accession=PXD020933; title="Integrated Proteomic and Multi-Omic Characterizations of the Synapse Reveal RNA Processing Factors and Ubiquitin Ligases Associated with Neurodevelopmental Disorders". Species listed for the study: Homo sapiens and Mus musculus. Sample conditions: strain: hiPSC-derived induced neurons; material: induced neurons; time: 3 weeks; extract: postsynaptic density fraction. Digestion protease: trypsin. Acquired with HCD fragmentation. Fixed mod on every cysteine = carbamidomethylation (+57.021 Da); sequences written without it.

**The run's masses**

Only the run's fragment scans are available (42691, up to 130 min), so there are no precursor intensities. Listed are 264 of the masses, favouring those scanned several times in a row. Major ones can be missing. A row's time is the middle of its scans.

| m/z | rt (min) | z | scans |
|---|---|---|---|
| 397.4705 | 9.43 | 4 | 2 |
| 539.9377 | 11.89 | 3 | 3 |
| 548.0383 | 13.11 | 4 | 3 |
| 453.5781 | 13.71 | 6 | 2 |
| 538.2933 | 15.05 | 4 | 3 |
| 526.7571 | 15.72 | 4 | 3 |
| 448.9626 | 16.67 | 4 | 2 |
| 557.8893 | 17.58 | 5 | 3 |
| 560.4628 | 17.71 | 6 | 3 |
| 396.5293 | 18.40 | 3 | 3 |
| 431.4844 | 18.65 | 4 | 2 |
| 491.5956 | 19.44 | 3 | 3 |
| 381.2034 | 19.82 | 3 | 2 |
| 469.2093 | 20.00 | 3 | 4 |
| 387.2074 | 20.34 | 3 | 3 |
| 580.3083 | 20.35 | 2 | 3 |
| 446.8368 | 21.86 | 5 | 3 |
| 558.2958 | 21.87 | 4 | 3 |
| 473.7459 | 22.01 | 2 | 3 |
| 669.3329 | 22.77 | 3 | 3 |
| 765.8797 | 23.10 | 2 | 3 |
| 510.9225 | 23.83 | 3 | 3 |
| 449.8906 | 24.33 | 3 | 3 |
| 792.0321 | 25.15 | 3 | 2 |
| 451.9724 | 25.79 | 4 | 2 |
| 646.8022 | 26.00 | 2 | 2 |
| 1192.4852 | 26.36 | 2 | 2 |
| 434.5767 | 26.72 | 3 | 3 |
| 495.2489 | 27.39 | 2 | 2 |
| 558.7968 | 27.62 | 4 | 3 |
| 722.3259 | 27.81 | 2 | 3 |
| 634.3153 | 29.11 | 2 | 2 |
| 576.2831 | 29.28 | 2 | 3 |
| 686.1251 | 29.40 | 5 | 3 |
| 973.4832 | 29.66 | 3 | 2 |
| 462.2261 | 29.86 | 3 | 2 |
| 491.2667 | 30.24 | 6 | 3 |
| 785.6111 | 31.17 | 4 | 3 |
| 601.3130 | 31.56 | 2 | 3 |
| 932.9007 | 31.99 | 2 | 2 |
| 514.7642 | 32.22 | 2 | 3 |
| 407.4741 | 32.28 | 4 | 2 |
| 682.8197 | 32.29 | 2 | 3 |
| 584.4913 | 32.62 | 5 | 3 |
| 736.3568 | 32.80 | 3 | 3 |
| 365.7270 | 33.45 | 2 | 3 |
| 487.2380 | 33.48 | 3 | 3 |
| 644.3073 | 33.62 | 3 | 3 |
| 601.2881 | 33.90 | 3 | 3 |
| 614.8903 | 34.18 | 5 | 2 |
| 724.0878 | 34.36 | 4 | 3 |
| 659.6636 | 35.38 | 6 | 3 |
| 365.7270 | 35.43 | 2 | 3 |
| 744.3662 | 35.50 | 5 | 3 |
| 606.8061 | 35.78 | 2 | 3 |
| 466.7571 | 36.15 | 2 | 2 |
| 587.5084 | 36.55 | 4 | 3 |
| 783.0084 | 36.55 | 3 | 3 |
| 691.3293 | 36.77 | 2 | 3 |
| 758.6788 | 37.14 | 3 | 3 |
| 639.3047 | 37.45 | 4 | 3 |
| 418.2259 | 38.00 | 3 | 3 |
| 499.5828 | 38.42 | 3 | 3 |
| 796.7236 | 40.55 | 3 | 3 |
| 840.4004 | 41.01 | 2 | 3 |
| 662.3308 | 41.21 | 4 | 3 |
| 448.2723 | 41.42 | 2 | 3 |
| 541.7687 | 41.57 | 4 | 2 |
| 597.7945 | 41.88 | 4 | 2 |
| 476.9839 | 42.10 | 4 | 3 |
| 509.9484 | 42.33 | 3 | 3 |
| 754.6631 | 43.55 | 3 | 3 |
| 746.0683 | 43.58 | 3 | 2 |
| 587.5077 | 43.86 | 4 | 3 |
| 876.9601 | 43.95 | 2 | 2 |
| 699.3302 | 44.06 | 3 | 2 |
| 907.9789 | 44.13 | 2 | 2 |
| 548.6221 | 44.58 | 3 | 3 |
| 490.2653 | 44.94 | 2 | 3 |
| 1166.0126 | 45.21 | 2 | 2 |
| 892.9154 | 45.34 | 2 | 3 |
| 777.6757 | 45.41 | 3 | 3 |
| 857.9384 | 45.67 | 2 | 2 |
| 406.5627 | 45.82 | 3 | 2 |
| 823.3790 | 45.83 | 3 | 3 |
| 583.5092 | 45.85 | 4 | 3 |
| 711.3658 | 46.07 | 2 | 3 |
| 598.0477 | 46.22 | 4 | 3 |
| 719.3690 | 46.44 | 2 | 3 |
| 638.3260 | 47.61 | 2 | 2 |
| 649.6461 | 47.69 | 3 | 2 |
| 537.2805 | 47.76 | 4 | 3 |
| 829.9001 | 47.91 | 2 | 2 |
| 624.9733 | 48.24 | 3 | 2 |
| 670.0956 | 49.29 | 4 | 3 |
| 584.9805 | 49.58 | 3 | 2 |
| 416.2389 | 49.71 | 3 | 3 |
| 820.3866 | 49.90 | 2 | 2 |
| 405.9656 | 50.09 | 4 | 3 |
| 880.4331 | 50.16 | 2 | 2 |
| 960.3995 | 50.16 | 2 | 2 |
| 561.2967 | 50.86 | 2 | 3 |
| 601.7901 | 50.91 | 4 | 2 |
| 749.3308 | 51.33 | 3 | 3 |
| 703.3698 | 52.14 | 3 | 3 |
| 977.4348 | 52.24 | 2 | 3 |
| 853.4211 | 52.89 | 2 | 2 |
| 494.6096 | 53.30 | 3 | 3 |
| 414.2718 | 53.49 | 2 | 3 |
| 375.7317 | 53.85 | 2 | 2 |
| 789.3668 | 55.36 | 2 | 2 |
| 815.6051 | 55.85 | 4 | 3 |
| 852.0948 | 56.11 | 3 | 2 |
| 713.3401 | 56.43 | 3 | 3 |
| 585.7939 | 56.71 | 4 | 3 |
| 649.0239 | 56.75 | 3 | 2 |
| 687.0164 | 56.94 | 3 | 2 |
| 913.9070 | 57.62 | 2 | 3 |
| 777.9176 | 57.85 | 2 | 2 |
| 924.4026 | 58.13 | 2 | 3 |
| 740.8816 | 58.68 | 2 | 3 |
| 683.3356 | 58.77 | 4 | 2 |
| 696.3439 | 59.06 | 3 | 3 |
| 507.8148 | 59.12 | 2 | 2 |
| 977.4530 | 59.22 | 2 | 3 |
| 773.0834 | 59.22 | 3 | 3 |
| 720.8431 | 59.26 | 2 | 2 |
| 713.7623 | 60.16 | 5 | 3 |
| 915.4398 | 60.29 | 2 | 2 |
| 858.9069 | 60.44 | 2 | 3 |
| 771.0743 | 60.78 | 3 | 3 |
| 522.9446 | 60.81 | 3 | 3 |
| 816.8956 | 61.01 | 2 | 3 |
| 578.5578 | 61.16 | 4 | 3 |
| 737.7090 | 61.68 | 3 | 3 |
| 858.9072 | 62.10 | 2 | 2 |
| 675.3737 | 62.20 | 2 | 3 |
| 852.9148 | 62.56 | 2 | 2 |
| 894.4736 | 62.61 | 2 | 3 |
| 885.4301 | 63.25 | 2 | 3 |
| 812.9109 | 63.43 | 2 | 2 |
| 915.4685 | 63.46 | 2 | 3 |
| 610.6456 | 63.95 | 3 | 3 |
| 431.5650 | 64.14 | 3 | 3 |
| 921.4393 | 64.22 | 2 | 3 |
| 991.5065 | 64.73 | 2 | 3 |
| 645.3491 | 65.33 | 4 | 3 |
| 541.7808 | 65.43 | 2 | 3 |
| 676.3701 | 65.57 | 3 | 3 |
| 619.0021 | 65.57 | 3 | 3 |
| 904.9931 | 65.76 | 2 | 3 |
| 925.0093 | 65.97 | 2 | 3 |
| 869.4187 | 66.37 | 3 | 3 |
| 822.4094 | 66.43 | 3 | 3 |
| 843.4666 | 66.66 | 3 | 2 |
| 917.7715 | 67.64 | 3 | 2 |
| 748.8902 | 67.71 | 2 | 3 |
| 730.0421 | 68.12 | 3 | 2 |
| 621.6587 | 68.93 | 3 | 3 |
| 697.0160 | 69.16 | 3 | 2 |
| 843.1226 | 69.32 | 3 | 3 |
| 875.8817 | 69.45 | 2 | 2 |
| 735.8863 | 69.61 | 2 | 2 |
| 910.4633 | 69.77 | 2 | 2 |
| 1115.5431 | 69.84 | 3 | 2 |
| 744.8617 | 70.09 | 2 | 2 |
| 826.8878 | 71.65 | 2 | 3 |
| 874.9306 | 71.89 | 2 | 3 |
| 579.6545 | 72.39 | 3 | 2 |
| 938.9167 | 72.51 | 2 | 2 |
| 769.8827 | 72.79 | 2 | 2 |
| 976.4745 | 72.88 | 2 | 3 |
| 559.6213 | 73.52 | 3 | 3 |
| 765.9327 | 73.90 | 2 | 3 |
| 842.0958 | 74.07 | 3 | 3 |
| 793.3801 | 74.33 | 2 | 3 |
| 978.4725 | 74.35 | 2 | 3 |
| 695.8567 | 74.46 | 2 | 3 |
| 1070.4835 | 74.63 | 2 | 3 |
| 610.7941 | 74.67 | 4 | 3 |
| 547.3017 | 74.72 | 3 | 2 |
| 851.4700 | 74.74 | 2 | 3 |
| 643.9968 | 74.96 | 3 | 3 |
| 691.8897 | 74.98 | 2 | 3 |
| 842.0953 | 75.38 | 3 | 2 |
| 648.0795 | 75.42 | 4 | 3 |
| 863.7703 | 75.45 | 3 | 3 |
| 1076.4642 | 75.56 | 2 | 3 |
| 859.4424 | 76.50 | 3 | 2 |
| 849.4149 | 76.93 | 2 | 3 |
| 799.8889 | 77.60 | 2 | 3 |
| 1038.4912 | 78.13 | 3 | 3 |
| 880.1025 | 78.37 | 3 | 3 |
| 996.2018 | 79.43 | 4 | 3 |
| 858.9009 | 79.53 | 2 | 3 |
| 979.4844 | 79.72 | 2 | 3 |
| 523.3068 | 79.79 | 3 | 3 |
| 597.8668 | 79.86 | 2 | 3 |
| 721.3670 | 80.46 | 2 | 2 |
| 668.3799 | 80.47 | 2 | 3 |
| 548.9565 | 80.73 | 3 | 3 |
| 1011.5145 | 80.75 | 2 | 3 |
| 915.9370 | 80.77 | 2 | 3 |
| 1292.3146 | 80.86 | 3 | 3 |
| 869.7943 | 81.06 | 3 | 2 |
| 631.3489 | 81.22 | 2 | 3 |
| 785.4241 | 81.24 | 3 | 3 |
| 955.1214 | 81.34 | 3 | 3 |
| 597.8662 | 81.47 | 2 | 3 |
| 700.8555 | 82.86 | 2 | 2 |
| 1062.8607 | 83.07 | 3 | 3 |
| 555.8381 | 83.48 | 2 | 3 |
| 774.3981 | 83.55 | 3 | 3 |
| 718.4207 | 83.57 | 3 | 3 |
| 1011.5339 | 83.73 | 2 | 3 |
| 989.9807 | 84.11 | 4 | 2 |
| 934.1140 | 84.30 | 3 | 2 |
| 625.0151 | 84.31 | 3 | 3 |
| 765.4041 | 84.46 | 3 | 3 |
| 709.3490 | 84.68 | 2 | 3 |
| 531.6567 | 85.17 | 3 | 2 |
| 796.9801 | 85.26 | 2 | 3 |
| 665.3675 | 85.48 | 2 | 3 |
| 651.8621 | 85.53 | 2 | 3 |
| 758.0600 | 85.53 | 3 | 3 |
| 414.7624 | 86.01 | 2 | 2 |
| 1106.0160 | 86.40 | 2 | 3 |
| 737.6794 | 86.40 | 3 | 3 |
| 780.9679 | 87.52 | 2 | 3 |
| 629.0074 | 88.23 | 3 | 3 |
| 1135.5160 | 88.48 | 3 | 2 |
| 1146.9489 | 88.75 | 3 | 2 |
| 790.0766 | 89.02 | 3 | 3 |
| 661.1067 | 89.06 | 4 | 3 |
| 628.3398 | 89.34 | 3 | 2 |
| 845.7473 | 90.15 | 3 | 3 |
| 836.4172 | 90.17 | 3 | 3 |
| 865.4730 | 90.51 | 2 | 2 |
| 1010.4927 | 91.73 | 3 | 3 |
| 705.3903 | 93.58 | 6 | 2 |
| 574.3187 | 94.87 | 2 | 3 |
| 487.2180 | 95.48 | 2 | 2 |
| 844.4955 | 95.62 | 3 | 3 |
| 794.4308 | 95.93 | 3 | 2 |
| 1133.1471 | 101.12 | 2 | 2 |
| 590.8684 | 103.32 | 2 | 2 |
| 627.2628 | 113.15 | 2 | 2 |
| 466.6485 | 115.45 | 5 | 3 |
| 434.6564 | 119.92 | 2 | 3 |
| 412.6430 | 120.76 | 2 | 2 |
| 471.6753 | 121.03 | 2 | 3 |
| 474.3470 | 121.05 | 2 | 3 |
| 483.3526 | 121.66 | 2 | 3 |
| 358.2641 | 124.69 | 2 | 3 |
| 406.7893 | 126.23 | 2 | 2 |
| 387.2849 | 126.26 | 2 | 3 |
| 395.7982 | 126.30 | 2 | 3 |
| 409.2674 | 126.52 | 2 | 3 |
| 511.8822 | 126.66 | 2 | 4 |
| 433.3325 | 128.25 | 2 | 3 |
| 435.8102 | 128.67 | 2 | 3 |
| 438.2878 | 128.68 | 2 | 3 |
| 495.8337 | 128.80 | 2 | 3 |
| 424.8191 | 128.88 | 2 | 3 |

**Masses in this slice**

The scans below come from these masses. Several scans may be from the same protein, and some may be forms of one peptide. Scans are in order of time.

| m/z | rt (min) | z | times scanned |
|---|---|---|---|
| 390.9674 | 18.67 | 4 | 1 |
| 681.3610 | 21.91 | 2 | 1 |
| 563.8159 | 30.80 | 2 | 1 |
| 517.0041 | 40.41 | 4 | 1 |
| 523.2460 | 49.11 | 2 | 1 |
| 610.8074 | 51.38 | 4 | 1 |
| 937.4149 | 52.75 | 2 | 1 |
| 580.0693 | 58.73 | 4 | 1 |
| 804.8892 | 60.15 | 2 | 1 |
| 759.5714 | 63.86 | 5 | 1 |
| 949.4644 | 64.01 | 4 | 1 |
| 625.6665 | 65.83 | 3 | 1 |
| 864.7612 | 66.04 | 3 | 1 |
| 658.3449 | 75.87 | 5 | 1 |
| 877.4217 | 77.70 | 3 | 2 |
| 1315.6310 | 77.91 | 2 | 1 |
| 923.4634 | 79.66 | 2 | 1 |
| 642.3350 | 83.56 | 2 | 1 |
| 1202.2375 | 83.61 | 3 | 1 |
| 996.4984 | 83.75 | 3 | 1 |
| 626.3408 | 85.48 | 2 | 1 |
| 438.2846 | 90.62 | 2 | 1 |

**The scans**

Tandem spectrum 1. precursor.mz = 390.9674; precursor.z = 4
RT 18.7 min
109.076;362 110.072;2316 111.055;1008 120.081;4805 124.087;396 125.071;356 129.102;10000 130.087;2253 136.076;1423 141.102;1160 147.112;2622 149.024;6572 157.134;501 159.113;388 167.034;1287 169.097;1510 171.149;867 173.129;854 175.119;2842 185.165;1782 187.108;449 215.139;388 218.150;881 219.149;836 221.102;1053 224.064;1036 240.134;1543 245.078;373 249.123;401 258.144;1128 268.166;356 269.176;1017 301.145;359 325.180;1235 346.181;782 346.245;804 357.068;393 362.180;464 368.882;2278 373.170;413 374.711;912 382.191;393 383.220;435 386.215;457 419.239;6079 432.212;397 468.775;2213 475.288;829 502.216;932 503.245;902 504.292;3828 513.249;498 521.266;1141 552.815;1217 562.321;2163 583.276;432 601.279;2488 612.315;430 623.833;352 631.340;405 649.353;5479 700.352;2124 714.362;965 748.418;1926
What it could be:
1) LVKEDEVVSSEKAK (high, 99%)
Fragment matches:
| m/z | ion |
|---|---|
| 129.102 | y1-H2O |
| 130.087 | y1-NH3 |
| 147.112 | y1 |
| 185.165 | a2 |
| 218.150 | y2 |
| 325.180 | y6++ |
| 346.245 | y3 |
| 373.170 | internal KED |
| 374.711 | y7++ |
| 432.212 | internal SSEK |
| 475.288 | y4 |
| 502.216 | internal KEDE |
| 562.321 | y5 |
| 631.340 | y6-H2O |
| 649.353 | y6 |
| 714.362 | b6 |
| 748.418 | y7 |

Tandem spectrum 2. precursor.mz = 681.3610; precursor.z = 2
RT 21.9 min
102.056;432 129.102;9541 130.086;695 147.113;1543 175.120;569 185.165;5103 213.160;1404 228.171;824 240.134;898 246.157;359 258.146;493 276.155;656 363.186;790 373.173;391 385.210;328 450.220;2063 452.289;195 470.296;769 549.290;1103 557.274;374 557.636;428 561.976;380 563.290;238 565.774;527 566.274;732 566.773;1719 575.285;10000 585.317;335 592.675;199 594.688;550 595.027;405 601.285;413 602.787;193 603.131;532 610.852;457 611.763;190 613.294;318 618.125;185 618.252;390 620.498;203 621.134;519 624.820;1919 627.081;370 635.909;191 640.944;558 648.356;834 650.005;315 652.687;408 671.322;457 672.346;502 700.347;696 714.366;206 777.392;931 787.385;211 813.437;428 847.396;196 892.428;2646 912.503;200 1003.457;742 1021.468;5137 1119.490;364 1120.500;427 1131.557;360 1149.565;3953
Compared with scan 1, the neutral mass is about 199.13 Da lighter. The peaks in common include that scan's b6 and y1. Shifted by that mass: scan 1's y4 to 276.155 (y2 here), y5 to 363.186 (y3 here), y6 to 450.220 (y4 here), y7 to 549.290 (y5 here).
What it could be:
1) LVKEDEVVSSEK (high, 99%)
Fragment matches:
| m/z | ion |
|---|---|
| 102.056 | immonium E |
| 129.102 | y1-H2O |
| 130.086 | y1-NH3 |
| 147.113 | y1 |
| 185.165 | a2 |
| 213.160 | b2 |
| 228.171 | internal VK |
| 258.146 | y2-H2O |
| 276.155 | y2 |
| 363.186 | y3 |
| 373.173 | internal KED |
| 450.220 | y4 |
| 452.289 | b4-H2O |
| 470.296 | b4 |
| 549.290 | y5 |
| 566.274 | y10-H2O++ |
| 566.773 | y10-NH3++ |
| 575.285 | y10++ |
| 624.820 | y11++ |
| 648.356 | y6 |
| 714.366 | b6 |
| 777.392 | y7 |
| 813.437 | b7 |
| 892.428 | y8 |
| 912.503 | b8 |
| 1003.457 | y9-H2O |
| 1021.468 | y9 |
| 1131.557 | y10-H2O |
| 1149.565 | y10 |

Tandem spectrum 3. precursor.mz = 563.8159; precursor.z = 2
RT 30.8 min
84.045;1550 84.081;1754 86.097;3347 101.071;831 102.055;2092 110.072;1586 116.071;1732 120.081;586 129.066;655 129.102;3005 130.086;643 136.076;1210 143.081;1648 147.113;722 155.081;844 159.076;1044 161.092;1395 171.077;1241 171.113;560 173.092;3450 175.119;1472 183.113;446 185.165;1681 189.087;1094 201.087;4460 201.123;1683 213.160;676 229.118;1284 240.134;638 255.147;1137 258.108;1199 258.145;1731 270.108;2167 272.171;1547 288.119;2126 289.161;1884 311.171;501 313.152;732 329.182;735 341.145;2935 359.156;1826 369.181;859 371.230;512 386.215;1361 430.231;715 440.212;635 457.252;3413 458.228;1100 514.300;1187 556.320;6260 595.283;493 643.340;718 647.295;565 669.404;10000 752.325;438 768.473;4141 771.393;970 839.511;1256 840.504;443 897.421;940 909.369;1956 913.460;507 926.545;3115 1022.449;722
What it could be:
1) AESAVIVANPR (high, 99%)
Fragment matches:
| m/z | ion |
|---|---|
| 84.045 | immonium E-H2O |
| 86.097 | immonium L/I |
| 102.055 | immonium E |
| 159.076 | internal SA |
| 171.113 | internal AV |
| 173.092 | a2 |
| 175.119 | y1 |
| 185.165 | internal VI-CO |
| 201.087 | b2 |
| 213.160 | internal VI |
| 240.134 | internal SAV-H2O |
| 255.147 | y2-NH3 |
| 258.145 | internal SAV |
| 270.108 | b3-H2O |
| 272.171 | y2 |
| 288.119 | b3 |
| 341.145 | b4-H2O |
| 359.156 | b4 |
| 371.230 | internal SAVI |
| 386.215 | y3 |
| 430.231 | a5 |
| 440.212 | b5-H2O |
| 457.252 | y4 |
| 458.228 | b5 |
| 556.320 | y5 |
| 669.404 | y6 |
| 768.473 | y7 |
| 839.511 | y8 |
| 926.545 | y9 |

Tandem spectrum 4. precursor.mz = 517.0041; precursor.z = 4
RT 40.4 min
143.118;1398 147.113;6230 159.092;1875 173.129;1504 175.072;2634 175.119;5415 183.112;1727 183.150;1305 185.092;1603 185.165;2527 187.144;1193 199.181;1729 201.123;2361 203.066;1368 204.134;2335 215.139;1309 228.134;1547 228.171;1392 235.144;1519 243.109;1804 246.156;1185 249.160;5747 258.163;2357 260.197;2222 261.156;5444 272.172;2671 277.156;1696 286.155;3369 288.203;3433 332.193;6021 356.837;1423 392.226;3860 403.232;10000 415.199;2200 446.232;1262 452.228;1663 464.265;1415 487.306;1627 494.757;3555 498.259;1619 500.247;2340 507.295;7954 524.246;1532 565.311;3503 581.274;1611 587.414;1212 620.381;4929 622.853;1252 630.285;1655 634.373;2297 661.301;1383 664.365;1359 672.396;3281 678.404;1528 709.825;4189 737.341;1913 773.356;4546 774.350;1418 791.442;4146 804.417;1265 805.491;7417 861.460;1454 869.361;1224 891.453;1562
What it could be:
1) VWEVKDSKEDSDMLAAGGK (fairly high, 90%)
Fragment matches:
| m/z | ion |
|---|---|
| 147.113 | y1 |
| 159.092 | immonium W |
| 204.134 | y2 |
| 258.163 | a2 |
| 261.156 | y3 |
| 286.155 | b2 |
| 332.193 | y4 |
| 403.232 | y5 |
| 415.199 | b3 |
| 709.825 | b12++ |

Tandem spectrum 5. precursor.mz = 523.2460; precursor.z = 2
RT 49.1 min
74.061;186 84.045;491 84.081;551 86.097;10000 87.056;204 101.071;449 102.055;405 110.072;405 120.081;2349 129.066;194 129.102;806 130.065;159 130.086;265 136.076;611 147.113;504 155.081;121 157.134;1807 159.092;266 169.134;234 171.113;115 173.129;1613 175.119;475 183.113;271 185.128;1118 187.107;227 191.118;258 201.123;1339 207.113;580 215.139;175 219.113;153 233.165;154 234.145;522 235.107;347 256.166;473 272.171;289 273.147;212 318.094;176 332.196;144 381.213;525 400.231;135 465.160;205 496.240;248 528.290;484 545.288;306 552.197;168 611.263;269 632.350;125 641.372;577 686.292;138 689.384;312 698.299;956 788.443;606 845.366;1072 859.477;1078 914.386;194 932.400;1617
What it could be:
1) ISFSDDFSK (high, 99%)
Fragment matches:
| m/z | ion |
|---|---|
| 84.081 | immonium K-NH3 |
| 86.097 | immonium L/I |
| 120.081 | immonium F |
| 129.102 | y1-H2O |
| 130.086 | y1-NH3 |
| 147.113 | y1 |
| 173.129 | a2 |
| 183.113 | b2-H2O |
| 201.123 | b2 |
| 207.113 | internal SF-CO |
| 234.145 | y2 |
| 235.107 | internal SF |
| 318.094 | internal SDD |
| 381.213 | y3 |
| 465.160 | internal FSDD |
| 496.240 | y4 |
| 611.263 | y5 |
| 698.299 | y6 |
| 845.366 | y7 |
| 914.386 | y8-H2O |
| 932.400 | y8 |
Probably mixed in: AIAFLQQPR (2+, m/z 522.30): y1 175.119, b2 185.128, b3 256.166, y2 272.171, y3 400.231, y4 528.290, y5 641.372, y6 788.443, y7 859.477

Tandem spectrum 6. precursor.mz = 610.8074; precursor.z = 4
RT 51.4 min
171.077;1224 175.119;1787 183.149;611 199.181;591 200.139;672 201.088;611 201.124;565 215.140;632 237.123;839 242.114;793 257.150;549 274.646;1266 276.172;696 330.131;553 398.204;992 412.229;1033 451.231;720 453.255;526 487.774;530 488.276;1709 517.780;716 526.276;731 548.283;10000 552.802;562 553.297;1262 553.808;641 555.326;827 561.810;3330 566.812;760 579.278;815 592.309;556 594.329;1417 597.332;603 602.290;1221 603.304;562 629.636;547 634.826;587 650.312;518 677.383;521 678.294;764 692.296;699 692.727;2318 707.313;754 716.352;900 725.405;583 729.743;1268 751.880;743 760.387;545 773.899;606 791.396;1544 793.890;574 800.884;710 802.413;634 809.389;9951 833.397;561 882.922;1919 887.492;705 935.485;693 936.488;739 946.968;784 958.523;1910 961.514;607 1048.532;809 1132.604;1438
What it could be:
1) RVAVEAPMREEYADFKPFER (high, 99%)
Fragment matches:
| m/z | ion |
|---|---|
| 175.119 | y1 |
| 201.088 | internal EA |
| 274.646 | y4++ |
| 276.172 | internal FK |
| 412.229 | y6++ |
| 451.231 | y3 |
| 548.283 | y4 |
| 555.326 | b5 |
| 634.826 | b11++ |
| 716.352 | b12++ |
| 751.880 | b13++ |
| 793.890 | y12++ |
| 800.884 | b14-NH3++ |
| 809.389 | b14++ |
| 882.922 | b15++ |
| 946.968 | b16++ |

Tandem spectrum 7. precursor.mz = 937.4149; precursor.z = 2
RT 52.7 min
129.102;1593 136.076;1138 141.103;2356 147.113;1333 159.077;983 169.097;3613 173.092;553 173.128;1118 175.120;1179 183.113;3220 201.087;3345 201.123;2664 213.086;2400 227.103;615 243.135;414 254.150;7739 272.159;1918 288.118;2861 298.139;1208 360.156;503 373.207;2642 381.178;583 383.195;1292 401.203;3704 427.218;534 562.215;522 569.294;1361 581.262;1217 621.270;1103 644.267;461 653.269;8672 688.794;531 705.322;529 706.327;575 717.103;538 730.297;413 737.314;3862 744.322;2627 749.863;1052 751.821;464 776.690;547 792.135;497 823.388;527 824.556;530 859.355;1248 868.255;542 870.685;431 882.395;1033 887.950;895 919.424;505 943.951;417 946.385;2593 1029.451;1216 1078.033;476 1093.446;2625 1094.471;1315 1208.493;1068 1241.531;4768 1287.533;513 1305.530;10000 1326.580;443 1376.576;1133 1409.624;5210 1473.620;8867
What it could be:
1) LSAEPAPDFSDYSEM(+15.99)AK (high, 99%)
Fragment matches:
| m/z | ion |
|---|---|
| 129.102 | y1-H2O |
| 136.076 | immonium Y |
| 141.103 | internal PA-CO |
| 147.113 | y1 |
| 159.077 | internal SA |
| 169.097 | internal PA |
| 173.092 | internal AE-CO |
| 173.128 | a2 |
| 183.113 | b2-H2O |
| 201.087 | internal AE |
| 201.123 | b2 |
| 213.086 | internal PD |
| 227.103 | internal EP |
| 254.150 | b3-H2O |
| 272.159 | b3 |
| 288.118 | internal SAE |
| 298.139 | internal AEP |
| 360.156 | internal PDF |
| 373.207 | a4 |
| 381.178 | internal PAPD |
| 383.195 | b4-H2O |
| 401.203 | b4 |
| 562.215 | internal PDFSD |
| 569.294 | b6 |
| 581.262 | y5 |
| 621.270 | y11-CH4SO++ |
| 644.267 | y11-H2O++ |
| 653.269 | y11++ |
| 688.794 | y12++ |
| 737.314 | y13++ |
| 744.322 | y6 |
| 859.355 | y7 |
| 946.385 | y8 |
| 1029.451 | y9-CH4SO |
| 1093.446 | y9 |
| 1208.493 | y10 |
| 1241.531 | y11-CH4SO |
| 1287.533 | y11-H2O |
| 1305.530 | y11 |
| 1376.576 | y12 |
| 1409.624 | y13-CH4SO |
| 1473.620 | y13 |

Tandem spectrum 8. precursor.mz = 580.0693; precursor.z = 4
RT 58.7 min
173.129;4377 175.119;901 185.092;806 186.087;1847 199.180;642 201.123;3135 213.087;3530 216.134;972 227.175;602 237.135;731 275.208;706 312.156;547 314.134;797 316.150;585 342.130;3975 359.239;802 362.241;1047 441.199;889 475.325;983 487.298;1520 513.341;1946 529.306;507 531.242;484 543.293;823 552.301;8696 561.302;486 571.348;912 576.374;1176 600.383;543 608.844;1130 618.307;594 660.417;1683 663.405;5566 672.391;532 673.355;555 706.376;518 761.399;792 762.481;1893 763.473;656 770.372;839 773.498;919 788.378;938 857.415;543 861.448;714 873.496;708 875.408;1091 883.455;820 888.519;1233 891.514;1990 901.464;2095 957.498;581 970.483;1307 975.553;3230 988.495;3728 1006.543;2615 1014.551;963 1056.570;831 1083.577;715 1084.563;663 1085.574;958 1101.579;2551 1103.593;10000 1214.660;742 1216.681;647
What it could be:
1) LSLDNTKDTLLPDEVSTLSKK (high, 99%)
Fragment matches:
| m/z | ion |
|---|---|
| 173.129 | a2 |
| 185.092 | internal PD-CO |
| 199.180 | internal LL-CO |
| 201.123 | b2 |
| 213.087 | internal PD |
| 216.134 | internal SK |
| 227.175 | internal LL |
| 275.208 | y2 |
| 316.150 | internal SLD |
| 342.130 | internal PDE |
| 362.241 | y3 |
| 441.199 | internal PDEV |
| 475.325 | y4 |
| 543.293 | y10-H2O++ |
| 552.301 | y10++ |
| 576.374 | y5 |
| 608.844 | y11++ |
| 663.405 | y6 |
| 706.376 | y19+++ |
| 762.481 | y7 |
| 873.496 | y8-H2O |
| 891.514 | y8 |
| 970.483 | b9-H2O |
| 988.495 | b9 |
| 1006.543 | y9 |
| 1083.577 | b10-H2O |
| 1084.563 | b10-NH3 |
| 1085.574 | y10-H2O |
| 1101.579 | b10 |
| 1103.593 | y10 |
| 1214.660 | b11 |
| 1216.681 | y11 |

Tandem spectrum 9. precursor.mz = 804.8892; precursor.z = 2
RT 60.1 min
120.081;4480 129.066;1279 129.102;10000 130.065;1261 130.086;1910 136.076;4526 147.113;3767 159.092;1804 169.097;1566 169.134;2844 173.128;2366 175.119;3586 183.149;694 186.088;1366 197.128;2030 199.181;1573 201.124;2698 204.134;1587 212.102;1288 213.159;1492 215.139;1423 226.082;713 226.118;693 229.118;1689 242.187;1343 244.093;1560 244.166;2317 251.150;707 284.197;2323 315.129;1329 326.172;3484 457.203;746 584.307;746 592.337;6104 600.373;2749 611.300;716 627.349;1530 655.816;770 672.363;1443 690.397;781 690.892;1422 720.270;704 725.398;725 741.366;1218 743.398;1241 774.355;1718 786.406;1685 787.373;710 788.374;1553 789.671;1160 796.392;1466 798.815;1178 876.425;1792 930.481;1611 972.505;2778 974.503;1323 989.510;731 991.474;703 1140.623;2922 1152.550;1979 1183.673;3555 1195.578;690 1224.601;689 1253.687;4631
What it could be:
1) (+42.01)-SNAAAYLQHLCYR (very low, 35%)
Fragment matches:
| m/z | ion |
|---|---|
| 136.076 | immonium Y |
| 175.119 | y1 |
| 226.082 | b2-H2O |
| 244.093 | b2 |
| 315.129 | b3 |
| 457.203 | b5 |
| 611.300 | y4 |
| 876.425 | y6 |
| 989.510 | y7 |
| 1152.550 | y8 |

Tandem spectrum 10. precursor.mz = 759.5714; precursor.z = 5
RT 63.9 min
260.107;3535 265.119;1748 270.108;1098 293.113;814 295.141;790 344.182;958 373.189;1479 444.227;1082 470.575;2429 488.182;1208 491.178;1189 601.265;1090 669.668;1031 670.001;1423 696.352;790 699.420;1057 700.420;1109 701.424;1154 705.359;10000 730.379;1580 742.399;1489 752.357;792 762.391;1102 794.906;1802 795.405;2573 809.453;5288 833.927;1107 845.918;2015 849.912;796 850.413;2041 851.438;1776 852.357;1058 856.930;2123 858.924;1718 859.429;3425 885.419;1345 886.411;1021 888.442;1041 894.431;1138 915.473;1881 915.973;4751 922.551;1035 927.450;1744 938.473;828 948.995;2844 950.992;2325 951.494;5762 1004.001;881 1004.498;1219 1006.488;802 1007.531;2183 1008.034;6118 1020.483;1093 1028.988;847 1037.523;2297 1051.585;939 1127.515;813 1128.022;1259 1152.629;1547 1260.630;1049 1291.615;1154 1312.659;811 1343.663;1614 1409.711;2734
What it could be:
1) EYTDLEVSHKSEIANAPDGAGSLPCTELPHDLSLK (fairly high, 90%)
Fragment matches:
| m/z | ion |
|---|---|
| 265.119 | a2 |
| 270.108 | internal PDG |
| 293.113 | b2 |
| 344.182 | internal TEL |
| 470.575 | y12+++ |
| 488.182 | internal PCTE |
| 491.178 | b4-H2O |
| 601.265 | internal PCTEL |
| 669.668 | y19+++ |
| 670.001 | y19+++ iso1 |
| 696.352 | y12-H2O++ |
| 705.359 | y12++ |
| 809.453 | y7 |
| 833.927 | y15++ |
| 849.912 | b15-H2O++ |
| 885.419 | b16-H2O++ |
| 894.431 | b16++ |
| 1004.001 | y19++ |
| 1004.498 | y19++ iso1 |
| 1028.988 | b19++ |
| 1051.585 | y9 |
| 1127.515 | b22-H2O++ |
| 1128.022 | b22-NH3++ |
| 1152.629 | y10 |
| 1312.659 | y11 |
| 1409.711 | y12 |

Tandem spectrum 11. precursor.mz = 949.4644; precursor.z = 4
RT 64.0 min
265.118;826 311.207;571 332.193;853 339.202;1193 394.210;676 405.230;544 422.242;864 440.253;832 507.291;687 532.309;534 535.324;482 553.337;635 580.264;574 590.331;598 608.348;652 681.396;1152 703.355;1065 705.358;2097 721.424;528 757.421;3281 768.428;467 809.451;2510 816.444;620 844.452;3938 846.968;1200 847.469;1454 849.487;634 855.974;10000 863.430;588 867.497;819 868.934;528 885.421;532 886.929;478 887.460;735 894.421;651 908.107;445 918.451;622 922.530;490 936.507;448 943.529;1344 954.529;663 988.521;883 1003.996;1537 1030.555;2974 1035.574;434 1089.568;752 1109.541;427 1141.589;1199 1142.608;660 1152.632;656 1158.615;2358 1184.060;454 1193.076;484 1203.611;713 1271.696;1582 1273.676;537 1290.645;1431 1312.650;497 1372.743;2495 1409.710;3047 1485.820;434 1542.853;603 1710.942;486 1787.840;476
What it could be:
1) EYTDLEVSHKSEIANAPDGAGSLPCTELPHDLSLK as its M+1 isotope (low, 60%)
Fragment matches:
| m/z | ion |
|---|---|
| 265.118 | a2 |
| 405.230 | y7++ |
| 705.358 | y12++ |
| 809.451 | y7 |
| 885.421 | b16-H2O++ |
| 894.421 | b16++ |
| 922.530 | y8 |
| 1003.996 | y19++ |
| 1152.632 | y10 |
| 1184.060 | b23-H2O++ |
| 1193.076 | b23++ |
| 1312.650 | y11 |
| 1409.710 | y12 |
| 1787.840 | b16 |

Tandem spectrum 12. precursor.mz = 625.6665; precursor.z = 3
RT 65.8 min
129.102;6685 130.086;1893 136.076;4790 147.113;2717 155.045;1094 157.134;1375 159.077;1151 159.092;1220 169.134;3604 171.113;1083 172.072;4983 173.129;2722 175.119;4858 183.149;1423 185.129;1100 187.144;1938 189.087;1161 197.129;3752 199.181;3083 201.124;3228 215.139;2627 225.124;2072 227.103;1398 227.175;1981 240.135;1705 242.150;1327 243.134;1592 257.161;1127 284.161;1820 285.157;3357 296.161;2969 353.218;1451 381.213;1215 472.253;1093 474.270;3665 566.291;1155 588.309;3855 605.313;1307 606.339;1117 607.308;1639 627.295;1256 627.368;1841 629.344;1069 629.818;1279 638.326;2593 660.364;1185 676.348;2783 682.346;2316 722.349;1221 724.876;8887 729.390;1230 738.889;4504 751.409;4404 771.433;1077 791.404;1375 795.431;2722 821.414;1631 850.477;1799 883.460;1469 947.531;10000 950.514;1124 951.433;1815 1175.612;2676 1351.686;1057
What it could be:
1) (+42.01)-LSALPPEGGKPYLESFK (very low, 35%)
Fragment matches:
| m/z | ion |
|---|---|
| 129.102 | y1-H2O |
| 130.086 | y1-NH3 |
| 136.076 | immonium Y |
| 147.113 | y1 |
| 215.139 | a2 |
| 225.124 | b2-H2O |
| 243.134 | b2 |
| 296.161 | b3-H2O |
| 381.213 | y3 |
| 566.291 | internal PPEGGK |
| 676.348 | y12++ |
| 724.876 | y13++ |
| 738.889 | b14-H2O++ |
| 791.404 | b15++ |
| 883.460 | y7 |
| 1351.686 | y12 |

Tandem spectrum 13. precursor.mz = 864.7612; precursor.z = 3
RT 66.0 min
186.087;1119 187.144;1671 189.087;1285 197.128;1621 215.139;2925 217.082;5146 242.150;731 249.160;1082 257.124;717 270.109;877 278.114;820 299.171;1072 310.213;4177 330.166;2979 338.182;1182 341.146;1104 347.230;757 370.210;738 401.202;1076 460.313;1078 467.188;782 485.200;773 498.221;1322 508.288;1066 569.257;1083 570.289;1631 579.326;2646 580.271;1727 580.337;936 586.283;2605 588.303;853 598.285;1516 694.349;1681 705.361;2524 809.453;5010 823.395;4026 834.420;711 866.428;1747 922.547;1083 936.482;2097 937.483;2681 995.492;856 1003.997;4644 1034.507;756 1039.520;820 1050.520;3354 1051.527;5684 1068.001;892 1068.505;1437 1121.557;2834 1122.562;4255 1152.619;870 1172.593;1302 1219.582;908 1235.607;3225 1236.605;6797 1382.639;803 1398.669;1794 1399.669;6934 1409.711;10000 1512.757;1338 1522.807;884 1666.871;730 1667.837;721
Relative to scan 10, this peptide measures about 1201.56 Da lighter. Shared peaks include scan 10's y7, y10, y12, y12++ and y19++.
What it could be:
1) SEIANAPDGAGSLPCTELPHDLSLK (high, 99%)
Fragment matches:
| m/z | ion |
|---|---|
| 186.087 | internal GAG |
| 189.087 | a2 |
| 217.082 | b2 |
| 257.124 | internal ANA |
| 270.109 | internal PDG |
| 299.171 | internal IAN |
| 330.166 | b3 |
| 341.146 | internal APDG |
| 347.230 | y3 |
| 370.210 | internal IANA |
| 401.202 | b4 |
| 460.313 | y4 |
| 485.200 | internal PDGAGS |
| 498.221 | b5-NH3 |
| 569.257 | b6-NH3 |
| 586.283 | b6 |
| 705.361 | y12++ |
| 809.453 | y7 |
| 922.547 | y8 |
| 995.492 | y19-NH3++ |
| 1003.997 | y19++ |
| 1039.520 | y20++ |
| 1152.619 | y10 |
| 1409.711 | y12 |
| 1522.807 | y13 |
Probably mixed in: LTIYNANIEDAGIYR (2+, m/z 863.44): b2 215.139, y2 338.182, y4 508.288, y5 579.326, y6 694.349, y7 823.395, y8 936.482, y9 1050.520, y10 1121.557, y11 1235.607, y12 1398.669

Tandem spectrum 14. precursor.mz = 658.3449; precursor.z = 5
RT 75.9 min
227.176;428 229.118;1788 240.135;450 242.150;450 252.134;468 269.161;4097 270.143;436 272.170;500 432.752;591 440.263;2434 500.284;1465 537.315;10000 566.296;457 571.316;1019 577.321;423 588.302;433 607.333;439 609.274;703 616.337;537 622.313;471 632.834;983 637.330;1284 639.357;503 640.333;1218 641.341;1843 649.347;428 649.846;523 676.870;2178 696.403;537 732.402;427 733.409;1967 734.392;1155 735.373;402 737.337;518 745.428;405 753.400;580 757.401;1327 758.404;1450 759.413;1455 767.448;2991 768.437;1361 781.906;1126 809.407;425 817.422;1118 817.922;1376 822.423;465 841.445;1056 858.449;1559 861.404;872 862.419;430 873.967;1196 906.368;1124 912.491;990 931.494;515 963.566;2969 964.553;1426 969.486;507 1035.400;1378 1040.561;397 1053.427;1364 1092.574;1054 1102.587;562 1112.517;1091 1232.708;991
What it could be:
1) KPAAGLSAAPVPTAPAAGAPLM(+15.99)DFGNDFVPPAPR (low, 60%)
Fragment matches:
| m/z | ion |
|---|---|
| 240.135 | internal PAA |
| 242.150 | internal AGL |
| 252.134 | internal PTA-H2O |
| 269.161 | y5++ |
| 270.143 | internal PTA |
| 272.170 | y2 |
| 432.752 | b10++ |
| 440.263 | y4 |
| 537.315 | y5 |
| 696.403 | b8 |
| 767.448 | b9 |
| 963.566 | b11 |
| 1232.708 | b14 |

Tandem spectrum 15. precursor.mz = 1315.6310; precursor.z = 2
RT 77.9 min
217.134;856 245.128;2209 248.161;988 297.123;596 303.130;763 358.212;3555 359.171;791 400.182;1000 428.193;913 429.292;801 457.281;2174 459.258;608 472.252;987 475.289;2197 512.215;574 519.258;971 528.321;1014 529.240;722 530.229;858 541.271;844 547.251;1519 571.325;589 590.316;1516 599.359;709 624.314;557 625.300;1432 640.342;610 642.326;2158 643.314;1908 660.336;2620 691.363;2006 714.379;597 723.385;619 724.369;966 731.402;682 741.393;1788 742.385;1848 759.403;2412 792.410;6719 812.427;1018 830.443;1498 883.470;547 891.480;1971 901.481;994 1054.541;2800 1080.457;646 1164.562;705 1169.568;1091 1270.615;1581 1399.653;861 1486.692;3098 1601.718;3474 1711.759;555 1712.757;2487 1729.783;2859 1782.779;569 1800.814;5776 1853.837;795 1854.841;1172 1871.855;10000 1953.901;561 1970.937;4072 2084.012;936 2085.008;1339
What it could be:
1) TSNPFLVAAQDSETDYVTTDNLTK (high, 99%)
Fragment matches:
| m/z | ion |
|---|---|
| 217.134 | internal PF-CO |
| 245.128 | internal PF |
| 248.161 | y2 |
| 303.130 | b3 |
| 358.212 | internal PFL |
| 359.171 | internal NPF |
| 400.182 | b4 |
| 457.281 | y4-H2O |
| 472.252 | internal NPFL |
| 475.289 | y4 |
| 519.258 | a5 |
| 528.321 | internal PFLVA |
| 529.240 | b5-H2O |
| 530.229 | b5-NH3 |
| 547.251 | b5 |
| 590.316 | y5 |
| 599.359 | internal PFLVAA |
| 642.326 | b6-H2O |
| 643.314 | b6-NH3 |
| 660.336 | b6 |
| 691.363 | y6 |
| 741.393 | b7-H2O |
| 759.403 | b7 |
| 792.410 | y7 |
| 812.427 | b8-H2O |
| 830.443 | b8 |
| 883.470 | b9-H2O |
| 891.480 | y8 |
| 901.481 | b9 |
| 1054.541 | y9 |
| 1164.562 | y21++ |
| 1169.568 | y10 |
| 1270.615 | y11 |
| 1399.653 | y12 |
| 1486.692 | y13 |
| 1601.718 | y14 |
| 1711.759 | y15-H2O |
| 1712.757 | y15-NH3 |
| 1729.783 | y15 |
| 1800.814 | y16 |
| 1853.837 | y17-H2O |
| 1854.841 | y17-NH3 |
| 1871.855 | y17 |
| 1953.901 | y18-NH3 |
| 1970.937 | y18 |
| 2084.012 | y19 |
| 2085.008 | y19 iso1 |

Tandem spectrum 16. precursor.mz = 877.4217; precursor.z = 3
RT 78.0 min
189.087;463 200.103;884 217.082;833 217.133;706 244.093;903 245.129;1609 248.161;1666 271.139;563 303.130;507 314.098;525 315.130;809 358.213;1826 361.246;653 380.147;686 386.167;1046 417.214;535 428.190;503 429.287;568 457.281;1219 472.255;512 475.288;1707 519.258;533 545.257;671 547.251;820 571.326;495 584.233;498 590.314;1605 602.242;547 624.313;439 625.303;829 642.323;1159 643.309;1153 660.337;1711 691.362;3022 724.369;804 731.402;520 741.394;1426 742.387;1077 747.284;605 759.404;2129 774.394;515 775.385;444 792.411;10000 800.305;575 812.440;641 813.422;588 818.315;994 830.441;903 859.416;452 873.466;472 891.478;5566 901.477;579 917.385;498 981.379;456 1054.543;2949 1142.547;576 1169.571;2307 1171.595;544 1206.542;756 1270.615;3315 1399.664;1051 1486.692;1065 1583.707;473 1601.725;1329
The same neutral mass as scan 15, at another charge and at about the same time. Shared peaks include scan 15's y7, y8, y9, y10, y11, y12, y13 and y14.
What it could be:
1) TSNPFLVAAQDSETDYVTTDNLTK (high, 99%)
Fragment matches:
| m/z | ion |
|---|---|
| 189.087 | b2 |
| 200.103 | internal AQ |
| 217.082 | internal SE |
| 217.133 | internal PF-CO |
| 244.093 | internal QD |
| 245.129 | internal PF |
| 248.161 | y2 |
| 271.139 | internal AAQ |
| 303.130 | b3 |
| 315.130 | internal AQD |
| 358.213 | internal PFL |
| 361.246 | y3 |
| 380.147 | internal TDY |
| 386.167 | internal AAQD |
| 457.281 | y4-H2O |
| 472.255 | internal NPFL |
| 475.288 | y4 |
| 519.258 | y9-NH3++ |
| 547.251 | b5 |
| 590.314 | y5 |
| 642.323 | b6-H2O |
| 643.309 | b6-NH3 |
| 660.337 | b6 |
| 691.362 | y6 |
| 741.394 | b7-H2O |
| 759.404 | b7 |
| 774.394 | y7-H2O |
| 775.385 | y7-NH3 |
| 792.411 | y7 |
| 813.422 | b8-NH3 |
| 830.441 | b8 |
| 873.466 | y8-H2O |
| 891.478 | y8 |
| 901.477 | b9 |
| 1054.543 | y9 |
| 1169.571 | y10 |
| 1270.615 | y11 |
| 1399.664 | y12 |
| 1486.692 | y13 |
| 1583.707 | y14-H2O |
| 1601.725 | y14 |

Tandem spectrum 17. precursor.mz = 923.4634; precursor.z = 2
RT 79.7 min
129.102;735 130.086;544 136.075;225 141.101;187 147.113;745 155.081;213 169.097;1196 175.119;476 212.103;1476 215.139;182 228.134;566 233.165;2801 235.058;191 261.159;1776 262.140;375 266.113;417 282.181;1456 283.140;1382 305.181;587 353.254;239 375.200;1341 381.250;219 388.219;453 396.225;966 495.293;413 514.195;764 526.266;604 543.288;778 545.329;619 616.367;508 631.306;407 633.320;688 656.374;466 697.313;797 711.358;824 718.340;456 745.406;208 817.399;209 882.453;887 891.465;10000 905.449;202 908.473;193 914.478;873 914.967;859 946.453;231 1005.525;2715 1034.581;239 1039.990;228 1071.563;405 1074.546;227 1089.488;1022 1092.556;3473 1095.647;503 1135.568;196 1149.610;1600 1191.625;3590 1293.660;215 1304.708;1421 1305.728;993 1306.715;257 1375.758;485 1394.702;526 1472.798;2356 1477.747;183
What it could be:
1) CLAN(-17.03)LRPLLDSGTM(+15.99)GTK (very low, 35%)
Fragment matches:
| m/z | ion |
|---|---|
| 129.102 | y1-H2O |
| 130.086 | y1-NH3 |
| 147.113 | y1 |
| 305.181 | y3 |
| 388.219 | y4-CH4SO |
| 633.320 | y7-CH4SO |
| 697.313 | y7 |
| 711.358 | b6 |
| 891.465 | precursor-CH4SO++ |
| 1034.581 | b9 |
| 1071.563 | y11-CH4SO |
| 1135.568 | y11 |
| 1149.610 | b10 |
| 1293.660 | b12 |
| 1394.702 | b13 |
| 1477.747 | b14-CH4SO |

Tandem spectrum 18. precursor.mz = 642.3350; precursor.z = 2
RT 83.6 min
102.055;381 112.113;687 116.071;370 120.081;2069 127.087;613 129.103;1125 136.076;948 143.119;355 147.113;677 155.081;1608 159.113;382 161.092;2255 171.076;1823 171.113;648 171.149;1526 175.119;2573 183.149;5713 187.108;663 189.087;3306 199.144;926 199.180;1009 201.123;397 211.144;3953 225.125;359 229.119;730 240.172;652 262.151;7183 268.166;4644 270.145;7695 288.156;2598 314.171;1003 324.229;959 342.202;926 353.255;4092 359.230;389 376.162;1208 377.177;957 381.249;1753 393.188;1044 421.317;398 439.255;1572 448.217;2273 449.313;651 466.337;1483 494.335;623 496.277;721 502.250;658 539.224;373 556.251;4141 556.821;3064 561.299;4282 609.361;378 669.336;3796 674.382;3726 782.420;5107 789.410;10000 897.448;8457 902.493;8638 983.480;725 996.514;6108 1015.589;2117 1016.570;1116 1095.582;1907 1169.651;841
What it could be:
1) TSVVDLLYW(+31.99)R (fairly high, 90%)
Fragment matches:
| m/z | ion |
|---|---|
| 136.076 | immonium Y |
| 161.092 | a2 |
| 171.076 | b2-H2O |
| 175.119 | y1 |
| 189.087 | b2 |
| 270.145 | b3-H2O |
| 288.156 | b3 |
| 314.171 | internal VVD |
| 342.202 | internal DLL |
| 376.162 | y2-NH3 |
| 393.188 | y2 |
| 502.250 | b5 |
| 539.224 | y3-NH3 |
| 556.251 | y3 |
| 669.336 | y4 |
| 782.420 | y5 |
| 897.448 | y6 |
| 996.514 | y7 |
| 1095.582 | y8 |

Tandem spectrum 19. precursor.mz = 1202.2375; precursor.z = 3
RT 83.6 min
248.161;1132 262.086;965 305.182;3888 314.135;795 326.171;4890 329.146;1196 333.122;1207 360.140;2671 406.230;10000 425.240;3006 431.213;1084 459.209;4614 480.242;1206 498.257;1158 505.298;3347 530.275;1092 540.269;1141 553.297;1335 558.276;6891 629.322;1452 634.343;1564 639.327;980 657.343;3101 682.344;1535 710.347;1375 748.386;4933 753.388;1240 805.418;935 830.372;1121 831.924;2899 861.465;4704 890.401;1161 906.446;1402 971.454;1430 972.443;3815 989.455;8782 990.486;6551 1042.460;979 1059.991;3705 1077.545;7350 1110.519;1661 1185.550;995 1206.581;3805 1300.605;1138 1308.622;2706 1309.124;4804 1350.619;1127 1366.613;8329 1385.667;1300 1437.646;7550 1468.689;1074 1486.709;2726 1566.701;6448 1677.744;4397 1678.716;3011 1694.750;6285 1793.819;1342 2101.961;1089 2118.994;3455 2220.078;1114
What it could be:
1) VTEEVVANM(+15.99)PEGLTPDLVQEACESELNEVTGTK (high, 99%)
Fragment matches:
| m/z | ion |
|---|---|
| 248.161 | y2 |
| 262.086 | internal NM(+15.99) |
| 305.182 | y3 |
| 314.135 | internal TPD |
| 326.171 | internal PDL |
| 329.146 | internal QEA |
| 333.122 | internal ANM(+15.99) |
| 360.140 | internal TEE |
| 406.230 | y4 |
| 425.240 | internal PDLV |
| 431.213 | a4 |
| 459.209 | b4 |
| 498.257 | internal PEGLT |
| 505.298 | y5 |
| 530.275 | y10-H2O++ |
| 540.269 | b5-H2O |
| 553.297 | internal PDLVQ |
| 558.276 | b5 |
| 634.343 | y6 |
| 639.327 | b6-H2O |
| 657.343 | b6 |
| 682.344 | internal PDLVQE |
| 748.386 | y7 |
| 861.465 | y8 |
| 971.454 | b9-H2O |
| 972.443 | b9-NH3 |
| 989.455 | b9 |
| 1059.991 | y19++ |
| 1077.545 | y10 |
| 1110.519 | y20++ |
| 1206.581 | y11 |
| 1308.622 | y24++ |
| 1309.124 | y24++ iso1 |
| 1366.613 | y12 |
| 1385.667 | b13 |
| 1437.646 | y13 |
| 1468.689 | b14-H2O |
| 1486.709 | b14 |
| 1566.701 | y14 |
| 1677.744 | y15-NH3 |
| 1694.750 | y15 |
| 1793.819 | y16 |
| 2101.961 | y19-NH3 |
| 2118.994 | y19 |

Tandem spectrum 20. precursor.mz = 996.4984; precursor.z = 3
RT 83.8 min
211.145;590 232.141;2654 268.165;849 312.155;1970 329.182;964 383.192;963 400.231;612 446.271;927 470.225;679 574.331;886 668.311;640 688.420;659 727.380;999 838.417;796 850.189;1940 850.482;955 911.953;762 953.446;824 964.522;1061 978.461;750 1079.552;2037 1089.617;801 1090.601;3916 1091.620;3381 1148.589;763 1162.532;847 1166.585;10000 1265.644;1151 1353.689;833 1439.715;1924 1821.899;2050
What it could be:
1) TVQPVAMGPDGLPVDASSVSN(+0.98)NYIQTLGR (medium, 80%)
2) TVQPVAMGPDGLPVDASSVSNN(+0.98)YIQTLGR (very low, 5%)
The fragments leave the site open.
Fragment matches for the leading candidate:
| m/z | ion |
|---|---|
| 211.145 | internal LP |
| 232.141 | y2 |
| 268.165 | internal PVA |
| 312.155 | b3-NH3 |
| 329.182 | b3 |
| 383.192 | internal PDGL |
| 446.271 | y4 |
| 470.225 | internal PVDAS |
| 574.331 | y5 |
| 727.380 | b7 |
| 850.482 | y7 |
| 964.522 | y8 |
| 978.461 | b10-H2O |
| 1079.552 | y9 |
| 1148.589 | b12-H2O |
| 1166.585 | b12 |
| 1265.644 | y11 |
| 1439.715 | y13 |
| 1821.899 | b19 |

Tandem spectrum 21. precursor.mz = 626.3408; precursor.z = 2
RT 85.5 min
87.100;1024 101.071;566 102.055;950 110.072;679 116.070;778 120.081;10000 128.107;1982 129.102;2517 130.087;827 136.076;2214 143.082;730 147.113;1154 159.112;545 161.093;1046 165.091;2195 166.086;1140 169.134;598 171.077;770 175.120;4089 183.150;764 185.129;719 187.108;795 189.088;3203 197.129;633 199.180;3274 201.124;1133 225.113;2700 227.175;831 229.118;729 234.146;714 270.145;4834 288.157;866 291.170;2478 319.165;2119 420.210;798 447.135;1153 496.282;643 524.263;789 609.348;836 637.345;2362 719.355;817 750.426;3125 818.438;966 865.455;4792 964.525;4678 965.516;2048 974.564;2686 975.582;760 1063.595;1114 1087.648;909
Relative to scan 18, this peptide measures about 31.99 Da lighter. Shared peaks include scan 18's b2, b3 and y1. Shifted by that mass: that scan's y3 to 524.263, y4 to 637.345, y5 to 750.426, y6 to 865.455, y7 to 964.525.
What it could be:
1) TSVVDLLYWR (high, 99%)
Fragment matches:
| m/z | ion |
|---|---|
| 136.076 | immonium Y |
| 161.093 | a2 |
| 171.077 | b2-H2O |
| 175.120 | y1 |
| 189.088 | b2 |
| 270.145 | b3-H2O |
| 288.157 | b3 |
| 524.263 | y3 |
| 637.345 | y4 |
| 750.426 | y5 |
| 865.455 | y6 |
| 964.525 | y7 |
| 1063.595 | y8 |

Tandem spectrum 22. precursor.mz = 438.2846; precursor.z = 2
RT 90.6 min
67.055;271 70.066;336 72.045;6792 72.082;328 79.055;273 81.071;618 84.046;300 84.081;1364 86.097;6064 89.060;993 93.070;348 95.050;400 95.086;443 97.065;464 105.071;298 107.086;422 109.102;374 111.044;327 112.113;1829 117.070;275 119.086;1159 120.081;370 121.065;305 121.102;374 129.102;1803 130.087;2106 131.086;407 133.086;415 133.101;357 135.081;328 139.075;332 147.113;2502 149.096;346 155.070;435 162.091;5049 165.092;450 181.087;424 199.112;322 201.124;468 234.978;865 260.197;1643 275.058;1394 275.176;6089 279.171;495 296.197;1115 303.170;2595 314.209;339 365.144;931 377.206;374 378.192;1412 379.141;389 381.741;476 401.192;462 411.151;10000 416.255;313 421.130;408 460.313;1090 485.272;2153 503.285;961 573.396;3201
What it could be:
1) (+26.02)-IYISLLK (fairly high, 90%)
Fragment matches:
| m/z | ion |
|---|---|
| 84.081 | immonium K-NH3 |
| 86.097 | immonium L/I |
| 112.113 | a1 |
| 129.102 | y1-H2O |
| 130.087 | y1-NH3 |
| 147.113 | y1 |
| 260.197 | y2 |
| 275.176 | a2 |
| 296.197 | internal ISL-H2O |
| 303.170 | b2 |
| 314.209 | internal ISL |
| 416.255 | b3 |
| 460.313 | y4 |
| 485.272 | b4-H2O |
| 503.285 | b4 |
| 573.396 | y5 |

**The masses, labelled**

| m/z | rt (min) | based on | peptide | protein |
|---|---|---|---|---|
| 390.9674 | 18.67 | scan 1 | LVKEDEVVSSEKAK | RTN4 |
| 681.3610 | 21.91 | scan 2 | LVKEDEVVSSEK | RTN4 |
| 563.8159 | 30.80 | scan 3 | AESAVIVANPR | RTN4 |
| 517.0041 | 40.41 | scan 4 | VWEVKDSKEDSDMLAAGGK | RTN4 |
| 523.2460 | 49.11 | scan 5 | ISFSDDFSK | RTN4 |
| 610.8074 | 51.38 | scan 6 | RVAVEAPMREEYADFKPFER | RTN4 |
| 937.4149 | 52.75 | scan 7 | LSAEPAPDFSDYSEM(+15.99)AK | RTN4 |
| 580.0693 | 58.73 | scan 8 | LSLDNTKDTLLPDEVSTLSKK | RTN4 |
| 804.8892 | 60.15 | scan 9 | (+42.01)-SNAAAYLQHLCYR (only a guess) | CTNND1, if the peptide is right |
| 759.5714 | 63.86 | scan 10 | EYTDLEVSHKSEIANAPDGAGSLPCTELPHDLSLK | RTN4 |
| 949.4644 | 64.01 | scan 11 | EYTDLEVSHKSEIANAPDGAGSLPCTELPHDLSLK as its M+1 isotope (uncertain) | RTN4, if the peptide is right |
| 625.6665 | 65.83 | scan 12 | (+42.01)-LSALPPEGGKPYLESFK (only a guess) | RTN4, if the peptide is right |
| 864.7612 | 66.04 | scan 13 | SEIANAPDGAGSLPCTELPHDLSLK | RTN4 |
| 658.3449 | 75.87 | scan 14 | KPAAGLSAAPVPTAPAAGAPLM(+15.99)DFGNDFVPPAPR (uncertain) | RTN4, if the peptide is right |
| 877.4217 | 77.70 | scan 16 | TSNPFLVAAQDSETDYVTTDNLTK | RTN4 |
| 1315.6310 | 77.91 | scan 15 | TSNPFLVAAQDSETDYVTTDNLTK | RTN4 |
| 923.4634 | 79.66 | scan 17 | CLAN(-17.03)LRPLLDSGTM(+15.99)GTK (only a guess) | UBA6, if the peptide is right |
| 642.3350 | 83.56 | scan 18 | TSVVDLLYW(+31.99)R | RTN4 |
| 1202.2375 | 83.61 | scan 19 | VTEEVVANM(+15.99)PEGLTPDLVQEACESELNEVTGTK | RTN4 |
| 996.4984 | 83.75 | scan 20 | TVQPVAMGPDGLPVDASSVSN(+0.98)NYIQTLGR (site uncertain) | CTNND1 |
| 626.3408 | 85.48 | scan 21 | TSVVDLLYWR | RTN4 |
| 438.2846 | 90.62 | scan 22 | (+26.02)-IYISLLK | CTNND1 |

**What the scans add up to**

- Scans 1, 2, 3, 4, 5, 6, 7, 8, 10, 13, 15, 16, 18, 19 and 21: 13 peptides of Reticulon-4 (RTN4, Q9NQC3). These scans cover residues 310-320, 353-366, 373-411, 514-570, 707-723, 805-825, 888-922, 932-940 and 1003-1012 of its 1192 residues. Scans 11, 12 and 14 may belong here too.
- Scans 20 and 22: 2 peptides of Catenin delta-1 (CTNND1, O60716). These scans cover residues 152-180 and 667-673 of its 968 residues. Scan 9 may belong here too.